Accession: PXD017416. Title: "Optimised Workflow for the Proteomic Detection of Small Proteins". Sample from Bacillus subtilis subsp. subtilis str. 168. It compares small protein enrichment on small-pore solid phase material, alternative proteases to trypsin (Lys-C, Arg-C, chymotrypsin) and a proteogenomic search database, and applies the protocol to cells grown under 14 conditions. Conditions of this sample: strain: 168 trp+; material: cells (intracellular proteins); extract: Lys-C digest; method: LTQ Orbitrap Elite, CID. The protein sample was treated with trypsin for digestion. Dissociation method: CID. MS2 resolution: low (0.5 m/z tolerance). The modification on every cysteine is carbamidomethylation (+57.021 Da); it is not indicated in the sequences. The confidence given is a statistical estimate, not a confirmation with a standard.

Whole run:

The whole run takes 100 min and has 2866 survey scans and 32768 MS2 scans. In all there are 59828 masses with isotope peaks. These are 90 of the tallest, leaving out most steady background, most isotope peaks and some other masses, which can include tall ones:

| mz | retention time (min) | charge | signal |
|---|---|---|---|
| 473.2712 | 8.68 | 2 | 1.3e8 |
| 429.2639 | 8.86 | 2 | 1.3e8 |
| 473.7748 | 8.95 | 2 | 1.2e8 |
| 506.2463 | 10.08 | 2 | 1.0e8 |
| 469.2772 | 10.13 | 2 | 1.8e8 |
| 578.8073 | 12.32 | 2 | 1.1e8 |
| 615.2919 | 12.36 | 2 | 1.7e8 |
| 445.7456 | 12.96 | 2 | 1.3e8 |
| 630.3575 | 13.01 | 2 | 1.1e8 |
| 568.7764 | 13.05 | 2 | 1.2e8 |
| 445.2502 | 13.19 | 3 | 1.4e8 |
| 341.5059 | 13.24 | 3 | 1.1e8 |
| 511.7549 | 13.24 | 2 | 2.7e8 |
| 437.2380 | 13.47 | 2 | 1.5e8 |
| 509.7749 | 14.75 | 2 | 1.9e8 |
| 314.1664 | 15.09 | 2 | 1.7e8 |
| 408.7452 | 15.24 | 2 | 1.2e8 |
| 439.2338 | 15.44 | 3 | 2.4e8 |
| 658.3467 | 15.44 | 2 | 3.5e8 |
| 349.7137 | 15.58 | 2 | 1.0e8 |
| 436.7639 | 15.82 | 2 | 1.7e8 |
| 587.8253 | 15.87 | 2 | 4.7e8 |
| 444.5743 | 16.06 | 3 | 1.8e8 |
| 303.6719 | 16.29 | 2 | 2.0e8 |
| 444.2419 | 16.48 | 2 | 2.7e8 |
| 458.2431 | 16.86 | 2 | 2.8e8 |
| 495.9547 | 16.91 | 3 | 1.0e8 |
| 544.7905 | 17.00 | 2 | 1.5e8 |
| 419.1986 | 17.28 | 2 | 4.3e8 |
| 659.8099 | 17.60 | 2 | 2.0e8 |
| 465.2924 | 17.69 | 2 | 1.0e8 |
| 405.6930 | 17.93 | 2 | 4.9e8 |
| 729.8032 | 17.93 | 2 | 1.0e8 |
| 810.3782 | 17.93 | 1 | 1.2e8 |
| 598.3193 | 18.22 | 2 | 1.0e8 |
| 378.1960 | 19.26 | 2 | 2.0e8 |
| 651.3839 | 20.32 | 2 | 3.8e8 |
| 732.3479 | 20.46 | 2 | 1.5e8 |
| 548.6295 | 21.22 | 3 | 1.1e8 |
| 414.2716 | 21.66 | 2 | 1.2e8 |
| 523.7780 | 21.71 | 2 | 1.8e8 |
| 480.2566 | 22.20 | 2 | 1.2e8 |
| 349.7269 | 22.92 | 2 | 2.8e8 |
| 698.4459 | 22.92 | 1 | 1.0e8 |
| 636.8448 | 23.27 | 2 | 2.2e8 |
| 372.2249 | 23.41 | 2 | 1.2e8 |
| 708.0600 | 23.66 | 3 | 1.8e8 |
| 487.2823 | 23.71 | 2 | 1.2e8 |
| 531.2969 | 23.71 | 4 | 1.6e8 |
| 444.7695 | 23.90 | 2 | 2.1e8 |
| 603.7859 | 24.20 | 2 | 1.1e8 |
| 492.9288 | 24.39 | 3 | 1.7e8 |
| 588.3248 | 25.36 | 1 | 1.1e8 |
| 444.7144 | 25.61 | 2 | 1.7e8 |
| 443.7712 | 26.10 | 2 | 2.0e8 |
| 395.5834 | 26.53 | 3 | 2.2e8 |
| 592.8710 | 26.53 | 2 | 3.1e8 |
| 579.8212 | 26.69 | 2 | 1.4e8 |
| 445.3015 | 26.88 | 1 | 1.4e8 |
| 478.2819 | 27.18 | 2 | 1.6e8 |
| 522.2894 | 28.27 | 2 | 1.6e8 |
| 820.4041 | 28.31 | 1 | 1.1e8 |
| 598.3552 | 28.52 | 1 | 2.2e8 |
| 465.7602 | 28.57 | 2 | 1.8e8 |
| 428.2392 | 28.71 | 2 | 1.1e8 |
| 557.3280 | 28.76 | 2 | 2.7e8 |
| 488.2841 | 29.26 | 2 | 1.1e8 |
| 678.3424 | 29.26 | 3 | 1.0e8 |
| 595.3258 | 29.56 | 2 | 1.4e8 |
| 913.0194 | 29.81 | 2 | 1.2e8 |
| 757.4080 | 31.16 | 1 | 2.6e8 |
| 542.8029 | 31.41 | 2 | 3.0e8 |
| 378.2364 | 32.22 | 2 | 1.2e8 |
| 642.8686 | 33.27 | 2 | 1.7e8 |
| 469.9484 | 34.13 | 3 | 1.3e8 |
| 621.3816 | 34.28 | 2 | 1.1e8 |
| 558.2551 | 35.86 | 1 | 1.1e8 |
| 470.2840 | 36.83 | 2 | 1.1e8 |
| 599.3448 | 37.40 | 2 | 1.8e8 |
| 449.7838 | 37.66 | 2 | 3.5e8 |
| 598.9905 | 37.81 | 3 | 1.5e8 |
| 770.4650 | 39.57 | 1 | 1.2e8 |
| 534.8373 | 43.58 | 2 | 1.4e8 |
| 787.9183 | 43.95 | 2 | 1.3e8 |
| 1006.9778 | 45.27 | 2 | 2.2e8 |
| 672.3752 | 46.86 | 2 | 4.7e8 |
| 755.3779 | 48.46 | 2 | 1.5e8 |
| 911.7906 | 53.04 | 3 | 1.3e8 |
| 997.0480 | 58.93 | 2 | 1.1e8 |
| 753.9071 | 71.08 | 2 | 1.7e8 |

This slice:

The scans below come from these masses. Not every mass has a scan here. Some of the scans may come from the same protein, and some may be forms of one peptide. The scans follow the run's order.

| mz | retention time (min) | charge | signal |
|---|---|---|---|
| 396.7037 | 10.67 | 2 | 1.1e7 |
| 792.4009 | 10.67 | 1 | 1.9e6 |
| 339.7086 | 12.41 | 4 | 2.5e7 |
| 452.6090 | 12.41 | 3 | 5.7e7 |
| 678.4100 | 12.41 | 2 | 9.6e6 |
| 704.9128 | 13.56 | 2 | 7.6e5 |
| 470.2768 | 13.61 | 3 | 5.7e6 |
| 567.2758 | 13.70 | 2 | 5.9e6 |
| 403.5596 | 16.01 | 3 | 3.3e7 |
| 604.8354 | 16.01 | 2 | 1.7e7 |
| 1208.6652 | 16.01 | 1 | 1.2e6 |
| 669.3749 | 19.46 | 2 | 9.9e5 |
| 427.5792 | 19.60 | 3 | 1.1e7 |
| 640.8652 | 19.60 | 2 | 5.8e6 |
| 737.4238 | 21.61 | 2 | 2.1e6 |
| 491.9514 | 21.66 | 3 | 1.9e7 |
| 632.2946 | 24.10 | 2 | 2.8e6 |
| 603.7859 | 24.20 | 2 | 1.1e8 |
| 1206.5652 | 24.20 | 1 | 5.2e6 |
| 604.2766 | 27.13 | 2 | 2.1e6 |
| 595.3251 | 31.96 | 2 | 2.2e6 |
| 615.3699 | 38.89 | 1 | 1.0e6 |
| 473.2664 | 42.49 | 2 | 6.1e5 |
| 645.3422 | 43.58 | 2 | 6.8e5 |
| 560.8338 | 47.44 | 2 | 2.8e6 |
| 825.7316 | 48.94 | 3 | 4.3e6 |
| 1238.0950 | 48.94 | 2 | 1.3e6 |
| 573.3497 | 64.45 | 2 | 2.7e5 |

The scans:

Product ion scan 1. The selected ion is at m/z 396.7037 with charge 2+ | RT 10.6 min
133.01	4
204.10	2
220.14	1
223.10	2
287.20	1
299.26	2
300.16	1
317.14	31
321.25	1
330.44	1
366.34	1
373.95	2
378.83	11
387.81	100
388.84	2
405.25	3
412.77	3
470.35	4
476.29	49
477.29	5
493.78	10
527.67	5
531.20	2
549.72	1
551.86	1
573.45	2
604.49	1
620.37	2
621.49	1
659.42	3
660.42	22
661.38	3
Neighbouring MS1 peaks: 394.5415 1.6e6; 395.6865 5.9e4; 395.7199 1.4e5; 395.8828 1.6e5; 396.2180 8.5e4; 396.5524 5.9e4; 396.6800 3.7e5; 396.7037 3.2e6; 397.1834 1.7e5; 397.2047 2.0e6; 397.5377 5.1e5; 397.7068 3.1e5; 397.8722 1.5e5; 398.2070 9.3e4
Peak assignments: y1 (133.01) | y3 (317.14) | p-H2O++ (387.81) | b3 (405.25) | b4 (476.29) | b4 13C (477.29) | b6 (660.42) | b6 13C (661.38)
First choice: RTFAPSN
Chance of being right: 0.98
Alternative assignments: none close
Protein: ATP synthase subunit alpha (atpA, P37808)

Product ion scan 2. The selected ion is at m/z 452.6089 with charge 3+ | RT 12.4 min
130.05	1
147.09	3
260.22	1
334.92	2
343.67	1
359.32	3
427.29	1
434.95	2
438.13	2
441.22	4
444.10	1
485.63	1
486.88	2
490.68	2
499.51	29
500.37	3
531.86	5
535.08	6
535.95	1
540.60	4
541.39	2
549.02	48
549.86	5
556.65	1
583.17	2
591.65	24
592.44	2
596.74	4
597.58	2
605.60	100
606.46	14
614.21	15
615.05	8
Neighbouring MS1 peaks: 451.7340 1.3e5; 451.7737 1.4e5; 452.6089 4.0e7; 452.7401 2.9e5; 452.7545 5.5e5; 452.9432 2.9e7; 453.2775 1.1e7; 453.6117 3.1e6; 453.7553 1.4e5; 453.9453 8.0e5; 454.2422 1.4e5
Peak assignments: y1 (147.09) | y3 (359.32) | b8++ (434.95) | b4 (441.22) | y9++ (486.88) | b9++ (499.51) | b10++ (549.02) | b11++ (605.60)
First choice: LNRGARTVEVLK
Chance of being right: 0.99
Alternative assignments: none close
Protein: ATP synthase subunit alpha (atpA, P37808)

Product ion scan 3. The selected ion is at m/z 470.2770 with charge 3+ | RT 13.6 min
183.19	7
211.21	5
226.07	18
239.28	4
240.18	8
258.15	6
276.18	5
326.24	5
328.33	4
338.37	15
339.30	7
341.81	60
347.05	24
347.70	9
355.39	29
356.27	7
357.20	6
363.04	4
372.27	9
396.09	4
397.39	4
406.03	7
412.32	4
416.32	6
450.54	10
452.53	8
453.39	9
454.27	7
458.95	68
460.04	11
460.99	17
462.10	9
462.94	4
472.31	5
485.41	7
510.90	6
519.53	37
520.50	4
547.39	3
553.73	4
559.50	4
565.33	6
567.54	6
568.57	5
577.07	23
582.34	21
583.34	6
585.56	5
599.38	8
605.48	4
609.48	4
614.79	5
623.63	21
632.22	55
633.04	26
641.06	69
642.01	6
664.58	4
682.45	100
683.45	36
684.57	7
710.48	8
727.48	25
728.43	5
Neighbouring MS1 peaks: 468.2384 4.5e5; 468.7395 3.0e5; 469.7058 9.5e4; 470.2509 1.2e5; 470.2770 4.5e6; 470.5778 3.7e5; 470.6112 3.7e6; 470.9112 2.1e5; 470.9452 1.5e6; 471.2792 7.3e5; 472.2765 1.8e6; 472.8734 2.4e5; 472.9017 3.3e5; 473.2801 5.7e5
Peak assignments: b2-NH3 (240.18) | y2 (276.18) | y6++ (341.81) | b6-H2O++ or b3-NH3 (355.39) | b3 (372.27) | y4 (472.31) | b4 (485.41) | y9++ (519.53) | y10++ (577.07) | b5-NH3 (582.34) | b5-NH3 13C (583.34) | y5 (585.56) | b5 (599.38) | b11++ (632.22) | y11++ (641.06) | y6 (682.45) | y6 13C (683.45) | b6 (727.48) | b6 13C (728.43)
First choice: KQDLNKPLPVEK
Chance of being right: 0.99
Alternative assignments: none close
Protein: ATP synthase subunit alpha (atpA, P37808)

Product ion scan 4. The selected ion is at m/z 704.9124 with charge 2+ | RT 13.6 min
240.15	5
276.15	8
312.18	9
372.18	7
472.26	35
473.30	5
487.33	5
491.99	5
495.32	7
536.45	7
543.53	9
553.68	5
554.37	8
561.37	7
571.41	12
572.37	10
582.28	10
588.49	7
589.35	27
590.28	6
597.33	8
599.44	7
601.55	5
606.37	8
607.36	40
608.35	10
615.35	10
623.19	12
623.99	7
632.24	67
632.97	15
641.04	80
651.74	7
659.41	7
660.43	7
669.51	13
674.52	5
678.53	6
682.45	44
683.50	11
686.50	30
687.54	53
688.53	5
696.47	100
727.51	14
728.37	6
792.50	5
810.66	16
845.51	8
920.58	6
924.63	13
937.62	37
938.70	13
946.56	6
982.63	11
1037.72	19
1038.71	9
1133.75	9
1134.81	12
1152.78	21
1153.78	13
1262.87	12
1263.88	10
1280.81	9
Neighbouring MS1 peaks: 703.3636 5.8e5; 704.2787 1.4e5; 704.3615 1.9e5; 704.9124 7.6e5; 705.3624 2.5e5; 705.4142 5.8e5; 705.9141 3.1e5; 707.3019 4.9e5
Same neutral mass as scan 3, at another charge and at about the same time. Recurring here: that scan's b3, b5, b6, y2, y4, y6 and y11++.
Peak assignments: b2-NH3 (240.15) | y2 (276.15) | b3 (372.18) | y4 (472.26) | y4 13C (473.30) | a5 (571.41) | b5-NH3 (582.28) | b5 (599.44) | b11++ or y11-H2O++ (632.24) | y11++ (641.04) | y6 (682.45) | y6 13C (683.50) | b6 (727.51) | b6 13C (728.37) | y7-H2O (792.50) | y7 (810.66) | b8-NH3 (920.58) | y8 (924.63) | b8 (937.62) | b8 13C (938.70) | y9 (1037.72) | y9 13C (1038.71) | b10 (1133.75) | y10-H2O (1134.81) | y10 (1152.78) | y10 13C (1153.78) | b11 (1262.87) | b11 13C (1263.88) | y11 (1280.81)
First choice: KQDLNKPLPVEK
Chance of being right: 0.99
Alternative assignments: none close
Protein: ATP synthase subunit alpha (atpA, P37808)

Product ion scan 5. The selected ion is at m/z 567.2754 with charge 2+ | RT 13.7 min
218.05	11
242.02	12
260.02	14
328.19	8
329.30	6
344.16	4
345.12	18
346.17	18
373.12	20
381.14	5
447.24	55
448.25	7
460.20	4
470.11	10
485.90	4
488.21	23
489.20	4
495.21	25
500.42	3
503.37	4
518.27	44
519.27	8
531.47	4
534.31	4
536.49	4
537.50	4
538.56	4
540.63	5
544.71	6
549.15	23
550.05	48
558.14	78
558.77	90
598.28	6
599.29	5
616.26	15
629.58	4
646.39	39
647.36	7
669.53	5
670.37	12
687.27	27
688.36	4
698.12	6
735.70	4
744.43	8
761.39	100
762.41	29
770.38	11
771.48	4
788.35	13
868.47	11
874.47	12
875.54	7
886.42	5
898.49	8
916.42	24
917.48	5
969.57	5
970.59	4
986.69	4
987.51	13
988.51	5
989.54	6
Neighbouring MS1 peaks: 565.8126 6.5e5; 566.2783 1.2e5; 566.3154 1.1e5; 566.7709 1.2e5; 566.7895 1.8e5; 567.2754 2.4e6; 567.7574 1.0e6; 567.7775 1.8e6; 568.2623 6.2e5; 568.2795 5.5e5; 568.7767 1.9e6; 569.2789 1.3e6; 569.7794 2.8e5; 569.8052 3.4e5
Peak assignments: y2 (218.05) | b3-H2O (242.02) | b3 (260.02) | y3-H2O (328.19) | a4 (345.12) | y3 (346.17) | b4 (373.12) | y4 (447.24) | y4 13C (448.25) | a5 (460.20) | b5-H2O (470.11) | b5 (488.21) | b5 13C (489.20) | y9++ (495.21) | y5 (518.27) | y5 13C (519.27) | p-H2O++ (558.14) | b6-H2O (598.28) | b6 (616.26) | y6 (646.39) | y6 13C (647.36) | b7 (687.27) | b7 13C (688.36) | y7-NH3 (744.43) | y7 (761.39) | y7 13C (762.41) | b8-H2O (770.38) | b8-H2O 13C (771.48) | b8 (788.35) | y8 (874.47) | y8 13C (875.54) | b9-H2O (898.49) | b9 (916.42) | b9 13C (917.48) | b10-H2O (969.57) | b10 (987.51) | b10 13C (988.51) | y9 (989.54)
First choice: GSDLDQATQAK
Chance of being right: 0.99
Alternative assignments: none close
Protein: ATP synthase subunit alpha (atpA, P37808)

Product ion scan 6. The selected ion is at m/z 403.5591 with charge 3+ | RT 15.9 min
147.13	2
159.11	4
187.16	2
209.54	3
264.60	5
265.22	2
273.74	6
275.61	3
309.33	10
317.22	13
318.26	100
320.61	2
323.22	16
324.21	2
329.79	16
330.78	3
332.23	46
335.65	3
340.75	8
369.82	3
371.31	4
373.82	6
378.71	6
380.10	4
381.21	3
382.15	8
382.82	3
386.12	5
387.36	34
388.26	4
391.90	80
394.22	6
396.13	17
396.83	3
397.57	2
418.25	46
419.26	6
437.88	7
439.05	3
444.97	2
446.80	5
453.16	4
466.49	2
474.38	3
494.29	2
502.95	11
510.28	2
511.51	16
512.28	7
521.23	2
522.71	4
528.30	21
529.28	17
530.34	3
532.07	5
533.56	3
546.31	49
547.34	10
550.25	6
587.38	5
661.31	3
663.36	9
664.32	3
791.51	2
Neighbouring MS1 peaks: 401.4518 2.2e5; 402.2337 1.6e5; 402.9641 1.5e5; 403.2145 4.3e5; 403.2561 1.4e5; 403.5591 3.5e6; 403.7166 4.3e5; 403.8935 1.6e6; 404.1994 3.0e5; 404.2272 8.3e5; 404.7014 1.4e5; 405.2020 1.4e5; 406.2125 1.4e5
Peak assignments: y1 (147.13) | b2 (187.16) | y5++ (273.74) | y3 (317.22) | b6-H2O++ (323.22) | b6++ (332.23) | y7++ (378.71) | b7-H2O++ (387.36) | b7++ (396.13) | y4 (418.25) | y4 13C (419.26) | b4 (453.16) | y9-H2O++ (502.95) | y5-H2O (528.30) | y5 (546.31) | y5 13C (547.34) | b5 (550.25) | b6 (663.36) | b6 13C (664.32) | b7 (791.51)
First choice: SVHEPLQTGIK
Chance of being right: 0.99
Alternative assignments: none close
Protein: ATP synthase subunit alpha (atpA, P37808)

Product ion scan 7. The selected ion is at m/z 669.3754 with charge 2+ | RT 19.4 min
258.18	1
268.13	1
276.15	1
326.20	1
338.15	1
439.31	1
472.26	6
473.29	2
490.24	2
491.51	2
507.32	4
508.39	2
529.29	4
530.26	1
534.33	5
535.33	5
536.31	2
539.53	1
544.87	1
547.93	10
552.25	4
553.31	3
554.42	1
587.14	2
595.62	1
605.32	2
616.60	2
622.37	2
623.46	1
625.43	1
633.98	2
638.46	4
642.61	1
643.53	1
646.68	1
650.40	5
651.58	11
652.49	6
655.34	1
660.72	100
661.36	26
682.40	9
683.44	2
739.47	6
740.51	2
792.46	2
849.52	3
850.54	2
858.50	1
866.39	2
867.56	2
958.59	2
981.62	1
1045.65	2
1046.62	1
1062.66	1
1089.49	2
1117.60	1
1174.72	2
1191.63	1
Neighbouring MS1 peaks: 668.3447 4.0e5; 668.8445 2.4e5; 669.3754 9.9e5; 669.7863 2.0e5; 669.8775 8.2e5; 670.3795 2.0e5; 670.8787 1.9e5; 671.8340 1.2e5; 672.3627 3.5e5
Peak assignments: nothing assigned
First choice: no peptide assigned

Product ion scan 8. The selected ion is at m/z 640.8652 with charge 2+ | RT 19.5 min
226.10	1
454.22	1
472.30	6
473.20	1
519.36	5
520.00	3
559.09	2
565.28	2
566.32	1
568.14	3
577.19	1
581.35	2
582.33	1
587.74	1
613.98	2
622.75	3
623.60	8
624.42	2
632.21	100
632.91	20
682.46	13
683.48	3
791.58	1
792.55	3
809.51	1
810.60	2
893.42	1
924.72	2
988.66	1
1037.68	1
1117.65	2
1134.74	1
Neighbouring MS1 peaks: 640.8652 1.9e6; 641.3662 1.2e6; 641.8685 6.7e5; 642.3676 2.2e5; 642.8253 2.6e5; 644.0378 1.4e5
Against scan 3, the neutral mass is about 128.09 Da lighter. The peaks in common include that scan's y4, y6 and y9++.
Peak assignments: y4 (472.30) | y4 13C (473.20) | y9++ (519.36) | b5-H2O (581.35) | p-H2O++ (632.21) | y6 (682.46) | y6 13C (683.48) | b7 (809.51) | y7 (810.60)
First choice: QDLNKPLPVEK
Chance of being right: 0.99
Alternative assignments: none close
Protein: ATP synthase subunit alpha (atpA, P37808)

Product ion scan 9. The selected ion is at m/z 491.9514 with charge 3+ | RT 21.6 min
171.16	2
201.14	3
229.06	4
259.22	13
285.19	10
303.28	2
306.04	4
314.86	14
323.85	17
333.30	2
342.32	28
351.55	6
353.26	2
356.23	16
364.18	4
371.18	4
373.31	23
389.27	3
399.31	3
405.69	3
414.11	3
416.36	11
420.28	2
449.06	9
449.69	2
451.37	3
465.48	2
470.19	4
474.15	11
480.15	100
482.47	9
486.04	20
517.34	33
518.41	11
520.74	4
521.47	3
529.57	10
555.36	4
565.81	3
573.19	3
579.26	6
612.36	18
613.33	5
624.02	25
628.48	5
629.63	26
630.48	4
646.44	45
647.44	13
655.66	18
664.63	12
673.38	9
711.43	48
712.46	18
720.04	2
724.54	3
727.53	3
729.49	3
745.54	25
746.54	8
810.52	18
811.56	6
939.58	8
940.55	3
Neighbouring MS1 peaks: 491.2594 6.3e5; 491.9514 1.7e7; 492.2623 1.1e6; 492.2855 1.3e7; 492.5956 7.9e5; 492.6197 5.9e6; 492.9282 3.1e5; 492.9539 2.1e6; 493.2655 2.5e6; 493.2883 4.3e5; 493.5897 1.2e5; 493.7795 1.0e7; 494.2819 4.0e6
Peak assignments: y4++ (259.22) | y2-H2O (285.19) | y2 (303.28) | y5++ (323.85) | b7-H2O++ (356.23) | y6++ (373.31) | y3 (416.36) | y12+++ (449.06) | y8++ (451.37) | p-H2O+++ (486.04) | y4 (517.34) | y4 13C (518.41) | y9++ (529.57) | b5-H2O (555.36) | b6-H2O (612.36) | b6-H2O 13C (613.33) | y5-H2O (628.48) | y11++ (629.63) | y5 (646.44) | y5 13C (647.44) | b12-H2O++ (655.66) | b12++ (664.63) | y12++ (673.38) | b7-H2O (711.43) | b7-H2O 13C (712.46) | b7 (729.49) | y6 (745.54) | y6 13C (746.54) | b8-H2O (810.52) | b8-H2O 13C (811.56) | b9-H2O (939.58)
First choice: ESTVRGVVETLRK
Chance of being right: 0.99
Alternative assignments: none close
Protein: ATP synthase subunit alpha (atpA, P37808)

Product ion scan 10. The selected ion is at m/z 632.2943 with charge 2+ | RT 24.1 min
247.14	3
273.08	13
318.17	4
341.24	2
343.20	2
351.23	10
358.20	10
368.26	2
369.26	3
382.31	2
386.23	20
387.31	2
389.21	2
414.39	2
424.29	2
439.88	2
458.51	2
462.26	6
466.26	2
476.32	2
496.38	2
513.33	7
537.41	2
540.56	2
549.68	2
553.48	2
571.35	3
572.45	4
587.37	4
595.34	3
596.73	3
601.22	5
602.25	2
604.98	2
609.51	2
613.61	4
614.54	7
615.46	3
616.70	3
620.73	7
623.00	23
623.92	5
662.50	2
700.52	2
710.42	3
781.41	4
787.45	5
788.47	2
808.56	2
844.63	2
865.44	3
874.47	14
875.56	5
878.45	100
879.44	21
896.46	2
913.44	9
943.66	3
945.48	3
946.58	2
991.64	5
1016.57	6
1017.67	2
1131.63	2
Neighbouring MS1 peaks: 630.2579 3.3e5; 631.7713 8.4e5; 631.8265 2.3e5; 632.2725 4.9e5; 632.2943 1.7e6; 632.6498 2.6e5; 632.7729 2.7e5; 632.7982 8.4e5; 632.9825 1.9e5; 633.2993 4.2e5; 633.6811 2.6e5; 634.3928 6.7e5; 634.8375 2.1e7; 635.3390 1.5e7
Peak assignments: nothing assigned
First choice: not identified

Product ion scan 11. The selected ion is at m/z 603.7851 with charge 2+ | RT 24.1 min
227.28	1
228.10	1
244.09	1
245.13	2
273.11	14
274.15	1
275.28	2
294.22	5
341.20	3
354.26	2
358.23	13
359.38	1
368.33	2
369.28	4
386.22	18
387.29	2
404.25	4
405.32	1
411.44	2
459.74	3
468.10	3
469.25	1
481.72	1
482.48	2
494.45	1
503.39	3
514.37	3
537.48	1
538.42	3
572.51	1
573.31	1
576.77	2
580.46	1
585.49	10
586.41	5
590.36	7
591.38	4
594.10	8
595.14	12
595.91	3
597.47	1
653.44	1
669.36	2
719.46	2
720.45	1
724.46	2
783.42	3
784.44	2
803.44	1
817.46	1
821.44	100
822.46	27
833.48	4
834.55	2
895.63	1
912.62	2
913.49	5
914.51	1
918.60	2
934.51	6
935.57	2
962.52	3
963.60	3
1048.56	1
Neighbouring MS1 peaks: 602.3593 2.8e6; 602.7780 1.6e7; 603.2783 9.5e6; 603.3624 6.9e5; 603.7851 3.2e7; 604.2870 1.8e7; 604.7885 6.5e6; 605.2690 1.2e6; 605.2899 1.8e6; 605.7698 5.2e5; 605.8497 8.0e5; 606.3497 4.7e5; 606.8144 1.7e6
Peak assignments: b3 (273.11) | y2 (294.22) | a4 (358.23) | b4-NH3 (369.28) | b4 (386.22) | b4 13C (387.29) | y4 (538.42) | p-H2O++ (595.14) | y6 (724.46) | y7 (821.44) | y7 13C (822.46) | b9 (913.49) | b9 13C (914.51) | y8 (934.51) | y8 13C (935.57)
First choice: TGNLPADEDFK
Chance of being right: 0.99
Alternative assignments: none close
Protein: ATP synthase subunit alpha (atpA, P37808)

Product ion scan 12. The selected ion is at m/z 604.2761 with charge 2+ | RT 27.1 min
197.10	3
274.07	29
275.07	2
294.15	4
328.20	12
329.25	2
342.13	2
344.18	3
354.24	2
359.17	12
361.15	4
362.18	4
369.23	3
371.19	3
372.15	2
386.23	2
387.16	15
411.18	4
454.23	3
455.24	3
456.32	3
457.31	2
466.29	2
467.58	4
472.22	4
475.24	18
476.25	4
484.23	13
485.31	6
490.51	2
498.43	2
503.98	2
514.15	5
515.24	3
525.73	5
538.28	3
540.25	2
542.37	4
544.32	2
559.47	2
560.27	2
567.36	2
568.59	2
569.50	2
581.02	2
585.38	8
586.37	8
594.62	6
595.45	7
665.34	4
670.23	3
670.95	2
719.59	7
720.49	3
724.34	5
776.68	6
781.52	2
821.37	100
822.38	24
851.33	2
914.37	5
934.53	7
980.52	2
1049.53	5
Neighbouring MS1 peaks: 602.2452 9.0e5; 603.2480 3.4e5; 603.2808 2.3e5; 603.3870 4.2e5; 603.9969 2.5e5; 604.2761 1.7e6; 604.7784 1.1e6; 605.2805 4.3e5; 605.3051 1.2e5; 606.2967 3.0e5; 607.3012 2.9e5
Compared with scan 11, the neutral mass is about 0.98 Da heavier. Recurring here: that scan's y2, y6, y7 and y8.
Peak assignments: b3 (274.07) | y2 (294.15) | a4 (359.17) | b4-H2O (369.23) | b4 (387.16) | y7++ (411.18) | b5-H2O (466.29) | b5 (484.23) | b5 13C (485.31) | b7 (670.23) | y6 (724.34) | y7 (821.37) | y7 13C (822.38) | b9 (914.37) | y8 (934.53) | y9 (1049.53)
First choice: TGN(+0.98)LPADEDFK
Chance of being right: 0.99
Alternative assignments: none close
Protein: ATP synthase subunit alpha (atpA, P37808)

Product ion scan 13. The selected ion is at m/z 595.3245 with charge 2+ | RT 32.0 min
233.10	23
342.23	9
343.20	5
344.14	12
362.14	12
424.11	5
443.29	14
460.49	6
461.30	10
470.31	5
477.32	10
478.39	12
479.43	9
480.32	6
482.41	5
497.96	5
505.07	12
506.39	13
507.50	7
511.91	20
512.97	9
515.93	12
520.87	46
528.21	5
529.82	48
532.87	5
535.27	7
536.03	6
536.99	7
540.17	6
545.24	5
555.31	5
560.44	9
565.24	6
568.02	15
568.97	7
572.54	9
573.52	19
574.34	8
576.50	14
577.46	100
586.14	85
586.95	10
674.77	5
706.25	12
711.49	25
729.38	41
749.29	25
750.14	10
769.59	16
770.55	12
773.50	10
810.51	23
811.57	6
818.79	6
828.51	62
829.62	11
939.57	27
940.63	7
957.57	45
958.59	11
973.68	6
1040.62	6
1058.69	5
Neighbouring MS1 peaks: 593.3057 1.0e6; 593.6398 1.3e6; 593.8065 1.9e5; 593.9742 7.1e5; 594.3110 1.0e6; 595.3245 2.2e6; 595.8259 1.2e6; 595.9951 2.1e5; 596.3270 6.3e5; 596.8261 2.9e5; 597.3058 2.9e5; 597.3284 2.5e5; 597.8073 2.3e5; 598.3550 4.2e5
Against scan 9, this peptide measures about 284.20 Da lighter. The peaks in common include that scan's b7. Moved by the same mass: that scan's y4 to 233.10 (y2 here), y5 to 362.14 (y3 here), y6 to 461.30 (y4 here).
Peak assignments: y2 (233.10) | y3-H2O (344.14) | y3 (362.14) | y4-H2O (443.29) | y4 (461.30) | b10++ (529.82) | a5 (545.24) | b5-H2O (555.31) | y5 (560.44) | b5 (573.52) | b5 13C (574.34) | p-H2O++ (586.14) | b7-H2O (711.49) | b7 (729.38) | y7 (773.50) | b8-H2O (810.51) | b8 (828.51) | b8 13C (829.62) | b9-H2O (939.57) | b9 (957.57) | b9 13C (958.59) | y9 (973.68) | b10-H2O (1040.62) | b10 (1058.69)
First choice: ESTVRGVVETL
Chance of being right: 0.99
Alternative assignments: none close
Protein: ATP synthase subunit alpha (atpA, P37808)

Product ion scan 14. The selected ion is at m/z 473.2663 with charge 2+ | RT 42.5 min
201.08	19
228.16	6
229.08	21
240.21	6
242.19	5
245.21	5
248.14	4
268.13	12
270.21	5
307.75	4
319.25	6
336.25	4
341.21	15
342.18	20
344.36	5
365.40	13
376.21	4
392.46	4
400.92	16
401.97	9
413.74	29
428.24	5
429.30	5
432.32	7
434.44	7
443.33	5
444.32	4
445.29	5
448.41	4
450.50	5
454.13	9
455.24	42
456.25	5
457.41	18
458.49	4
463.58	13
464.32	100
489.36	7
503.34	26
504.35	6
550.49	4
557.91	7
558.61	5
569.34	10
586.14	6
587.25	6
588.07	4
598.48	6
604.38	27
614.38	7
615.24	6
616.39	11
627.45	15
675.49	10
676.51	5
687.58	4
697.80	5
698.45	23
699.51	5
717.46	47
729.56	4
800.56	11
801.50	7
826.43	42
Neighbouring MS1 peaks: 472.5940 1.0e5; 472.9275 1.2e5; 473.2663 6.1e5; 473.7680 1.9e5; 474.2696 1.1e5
Peak assignments: a2 (201.08) | b2 (229.08) | y2 (248.14) | y3 (319.25) | b3 (342.18) | b8++ (413.74) | y4 (432.32) | b4 (457.41) | b4 13C (458.49) | p-H2O++ (464.32) | y5 (489.36) | y6 (604.38) | b6 (627.45) | b7 (698.45) | y7 (717.46) | b8 (826.43)
First choice: DLLDGIAKT
Chance of being right: 0.99
Alternative assignments: none close
Protein: ATP synthase subunit alpha (atpA, P37808)

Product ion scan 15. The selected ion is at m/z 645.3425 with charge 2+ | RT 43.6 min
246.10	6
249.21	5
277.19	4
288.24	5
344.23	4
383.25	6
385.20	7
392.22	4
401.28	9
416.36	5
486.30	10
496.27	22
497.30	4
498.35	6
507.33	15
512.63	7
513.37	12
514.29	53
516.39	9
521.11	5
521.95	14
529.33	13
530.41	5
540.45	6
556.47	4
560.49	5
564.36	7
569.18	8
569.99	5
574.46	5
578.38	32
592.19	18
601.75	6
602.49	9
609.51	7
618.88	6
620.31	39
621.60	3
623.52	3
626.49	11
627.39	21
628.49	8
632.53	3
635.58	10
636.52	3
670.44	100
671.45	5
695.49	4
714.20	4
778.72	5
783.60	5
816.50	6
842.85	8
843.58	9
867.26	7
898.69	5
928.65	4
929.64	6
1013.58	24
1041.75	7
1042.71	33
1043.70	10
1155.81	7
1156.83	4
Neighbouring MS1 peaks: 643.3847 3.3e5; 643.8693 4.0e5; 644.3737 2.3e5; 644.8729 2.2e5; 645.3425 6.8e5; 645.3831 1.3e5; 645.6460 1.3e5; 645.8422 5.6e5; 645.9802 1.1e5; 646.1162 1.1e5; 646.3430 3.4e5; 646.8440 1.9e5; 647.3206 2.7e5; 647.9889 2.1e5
Peak assignments: a2 (249.21) | b2 (277.19) | y2 (288.24) | y3-H2O (385.20) | b3 (392.22) | b4 (507.33) | b5-H2O (602.49) | b5 (620.31) | y6 (670.44) | y6 13C (671.45) | y7 (783.60) | b7 (816.50) | y9 (1013.58)
First choice: YLDDIPVADIR
Chance of being right: 0.99
Alternative assignments: none close
Protein: ATP synthase subunit alpha (atpA, P37808)

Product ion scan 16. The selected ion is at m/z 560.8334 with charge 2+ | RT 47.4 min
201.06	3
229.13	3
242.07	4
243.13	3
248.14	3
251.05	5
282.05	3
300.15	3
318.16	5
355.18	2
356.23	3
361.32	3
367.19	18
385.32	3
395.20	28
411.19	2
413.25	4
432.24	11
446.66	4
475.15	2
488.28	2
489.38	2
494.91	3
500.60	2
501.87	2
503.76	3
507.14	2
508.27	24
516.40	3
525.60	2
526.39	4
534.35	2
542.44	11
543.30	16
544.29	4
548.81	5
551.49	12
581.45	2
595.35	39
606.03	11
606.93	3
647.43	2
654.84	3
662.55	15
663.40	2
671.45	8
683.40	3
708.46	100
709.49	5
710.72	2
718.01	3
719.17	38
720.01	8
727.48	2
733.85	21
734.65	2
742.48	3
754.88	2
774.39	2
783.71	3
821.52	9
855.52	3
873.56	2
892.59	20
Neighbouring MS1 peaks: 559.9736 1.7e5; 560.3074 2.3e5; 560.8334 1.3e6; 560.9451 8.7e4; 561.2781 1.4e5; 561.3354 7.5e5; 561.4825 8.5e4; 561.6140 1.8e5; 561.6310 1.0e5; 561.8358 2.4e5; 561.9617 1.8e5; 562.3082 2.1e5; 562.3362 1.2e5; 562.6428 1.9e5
Peak assignments: a2 (201.06) | b2 (229.13) | y2 (248.14) | b3 (300.15) | y3 (361.32) | a4 (385.32) | b4-H2O (395.20) | b4 (413.25) | y4 (432.24) | b5-H2O (508.27) | b5 (526.39) | y5 (595.35) | b6-H2O (671.45) | y6 (708.46) | y6 13C (709.49) | b7-H2O (742.48) | y7 (821.52) | b8-H2O (855.52) | b8 (873.56) | y8 (892.59)
First choice: Q(+0.98)VAILYALTK
Chance of being right: 0.99
Alternative assignments: none close
Protein: ATP synthase subunit alpha (atpA, P37808)

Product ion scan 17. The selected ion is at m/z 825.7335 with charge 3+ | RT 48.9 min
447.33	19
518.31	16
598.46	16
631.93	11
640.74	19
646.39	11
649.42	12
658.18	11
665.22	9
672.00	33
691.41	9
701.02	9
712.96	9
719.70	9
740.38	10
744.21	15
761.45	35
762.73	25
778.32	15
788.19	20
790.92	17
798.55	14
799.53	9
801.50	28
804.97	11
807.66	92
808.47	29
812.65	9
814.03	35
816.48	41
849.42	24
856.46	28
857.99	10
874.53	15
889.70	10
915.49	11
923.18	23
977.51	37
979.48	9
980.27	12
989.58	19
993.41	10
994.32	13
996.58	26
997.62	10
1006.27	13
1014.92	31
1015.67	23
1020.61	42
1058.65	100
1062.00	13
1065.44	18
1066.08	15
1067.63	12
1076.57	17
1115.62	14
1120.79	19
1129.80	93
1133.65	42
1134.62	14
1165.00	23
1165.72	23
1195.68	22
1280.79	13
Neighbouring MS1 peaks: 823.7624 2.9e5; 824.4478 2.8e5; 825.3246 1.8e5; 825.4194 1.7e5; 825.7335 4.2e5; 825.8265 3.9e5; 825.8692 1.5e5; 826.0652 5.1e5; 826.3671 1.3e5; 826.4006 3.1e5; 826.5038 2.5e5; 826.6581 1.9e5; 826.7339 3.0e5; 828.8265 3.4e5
Compared with scan 5, this peptide measures about 1341.64 Da heavier. Recurring here: scan 5's y4, y6, y7, y8 and y9.
Peak assignments: y4 (447.33) | y5 or b4-H2O (518.31) | b10++ (598.46) | y6 (646.39) | b5 (649.42) | b11++ (672.00) | b12-H2O++ (691.41) | y14++ (740.38) | b13++ (744.21) | y7 (761.45) | b14++ (801.50) | y15++ (814.03) | b7 or y16++ (849.42) | b15++ (857.99) | y8 (874.53) | b16++ (915.49) | b17++ or b8-NH3 (979.48) | y9 (989.58) | b8 (996.58) | b8 13C (997.62) | b18++ (1014.92) | b9 (1067.63) | y10 (1076.57) | b20-H2O++ (1120.79) | b20++ (1129.80) | y11 (1133.65) | y11 13C (1134.62) | b10 (1195.68) | y12 (1280.79)
First choice: SYRELEAFAQFGSDLDQATQAK
Chance of being right: 0.99
Alternative assignments: none close
Protein: ATP synthase subunit alpha (atpA, P37808)

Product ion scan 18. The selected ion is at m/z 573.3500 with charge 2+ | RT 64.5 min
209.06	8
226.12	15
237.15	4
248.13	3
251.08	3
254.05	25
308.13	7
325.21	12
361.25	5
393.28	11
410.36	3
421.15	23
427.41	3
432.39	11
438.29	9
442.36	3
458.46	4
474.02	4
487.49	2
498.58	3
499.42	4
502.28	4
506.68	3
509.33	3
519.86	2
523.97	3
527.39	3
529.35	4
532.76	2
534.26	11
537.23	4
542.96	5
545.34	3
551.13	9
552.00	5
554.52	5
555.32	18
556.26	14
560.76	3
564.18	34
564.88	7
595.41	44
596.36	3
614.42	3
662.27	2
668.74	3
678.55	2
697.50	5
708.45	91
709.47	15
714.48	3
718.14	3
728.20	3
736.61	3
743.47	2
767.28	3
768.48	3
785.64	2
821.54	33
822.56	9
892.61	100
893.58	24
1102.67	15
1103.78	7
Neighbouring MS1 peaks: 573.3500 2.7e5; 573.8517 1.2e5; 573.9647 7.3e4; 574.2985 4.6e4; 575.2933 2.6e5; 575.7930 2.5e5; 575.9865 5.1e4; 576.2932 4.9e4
Peak assignments: a2 (226.12) | b2-NH3 (237.15) | y2 (248.13) | b2 (254.05) | b3-NH3 (308.13) | b3 (325.21) | y3 (361.25) | a4 (410.36) | b4-NH3 (421.15) | y4 (432.39) | b4 (438.29) | b5-NH3 (534.26) | p-H2O++ (564.18) | y5 (595.41) | y5 13C (596.36) | b6-NH3 (697.50) | y6 (708.45) | y6 13C (709.47) | b6 (714.48) | b7-NH3 (768.48) | y7 (821.54) | y7 13C (822.56) | y8 (892.61) | y8 13C (893.58)
First choice: (+26.02)-QVAILYALTK
Chance of being right: 0.40
Alternative assignments: none close
Protein: ATP synthase subunit alpha (atpA, P37808), if the peptide is right

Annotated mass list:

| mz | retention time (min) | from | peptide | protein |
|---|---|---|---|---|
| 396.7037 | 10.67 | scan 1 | RTFAPSN | atpA |
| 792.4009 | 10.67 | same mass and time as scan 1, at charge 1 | RTFAPSN | atpA |
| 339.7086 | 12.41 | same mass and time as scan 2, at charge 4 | LNRGARTVEVLK | atpA |
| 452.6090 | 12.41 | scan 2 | LNRGARTVEVLK | atpA |
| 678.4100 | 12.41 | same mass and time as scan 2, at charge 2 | LNRGARTVEVLK | atpA |
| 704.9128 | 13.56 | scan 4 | KQDLNKPLPVEK | atpA |
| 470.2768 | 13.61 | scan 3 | KQDLNKPLPVEK | atpA |
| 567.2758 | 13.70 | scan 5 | GSDLDQATQAK | atpA |
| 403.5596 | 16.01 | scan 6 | SVHEPLQTGIK | atpA |
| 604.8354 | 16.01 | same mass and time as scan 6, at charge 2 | SVHEPLQTGIK | atpA |
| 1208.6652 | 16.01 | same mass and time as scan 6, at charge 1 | SVHEPLQTGIK | atpA |
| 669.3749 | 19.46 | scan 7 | not assigned | - |
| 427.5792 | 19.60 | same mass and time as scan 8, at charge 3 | QDLNKPLPVEK | atpA |
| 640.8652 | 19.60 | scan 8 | QDLNKPLPVEK | atpA |
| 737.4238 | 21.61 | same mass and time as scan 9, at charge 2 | ESTVRGVVETLRK | atpA |
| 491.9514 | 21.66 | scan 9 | ESTVRGVVETLRK | atpA |
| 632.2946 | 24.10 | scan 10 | not assigned | - |
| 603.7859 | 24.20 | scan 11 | TGNLPADEDFK | atpA |
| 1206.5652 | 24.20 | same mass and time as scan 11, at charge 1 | TGNLPADEDFK | atpA |
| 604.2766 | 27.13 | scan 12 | TGN(+0.98)LPADEDFK | atpA |
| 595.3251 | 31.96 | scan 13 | ESTVRGVVETL | atpA |
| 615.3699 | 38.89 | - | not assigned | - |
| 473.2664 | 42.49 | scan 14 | DLLDGIAKT | atpA |
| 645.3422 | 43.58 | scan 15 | YLDDIPVADIR | atpA |
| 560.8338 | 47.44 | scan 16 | Q(+0.98)VAILYALTK | atpA |
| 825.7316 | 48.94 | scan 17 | SYRELEAFAQFGSDLDQATQAK | atpA |
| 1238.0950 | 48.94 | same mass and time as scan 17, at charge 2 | SYRELEAFAQFGSDLDQATQAK | atpA |
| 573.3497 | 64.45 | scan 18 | (+26.02)-QVAILYALTK (only a guess) | atpA, if the peptide is right |

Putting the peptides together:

- Scans 1, 2, 3, 4, 5, 6, 8, 9, 11, 12, 13, 14, 15, 16 and 17: 13 peptides of ATP synthase subunit alpha (atpA, P37808). These scans cover residues 141-151, 202-214, 388-442, 444-454, 470-488 and 496-502 of its 502 residues. Scan 18 may belong here too.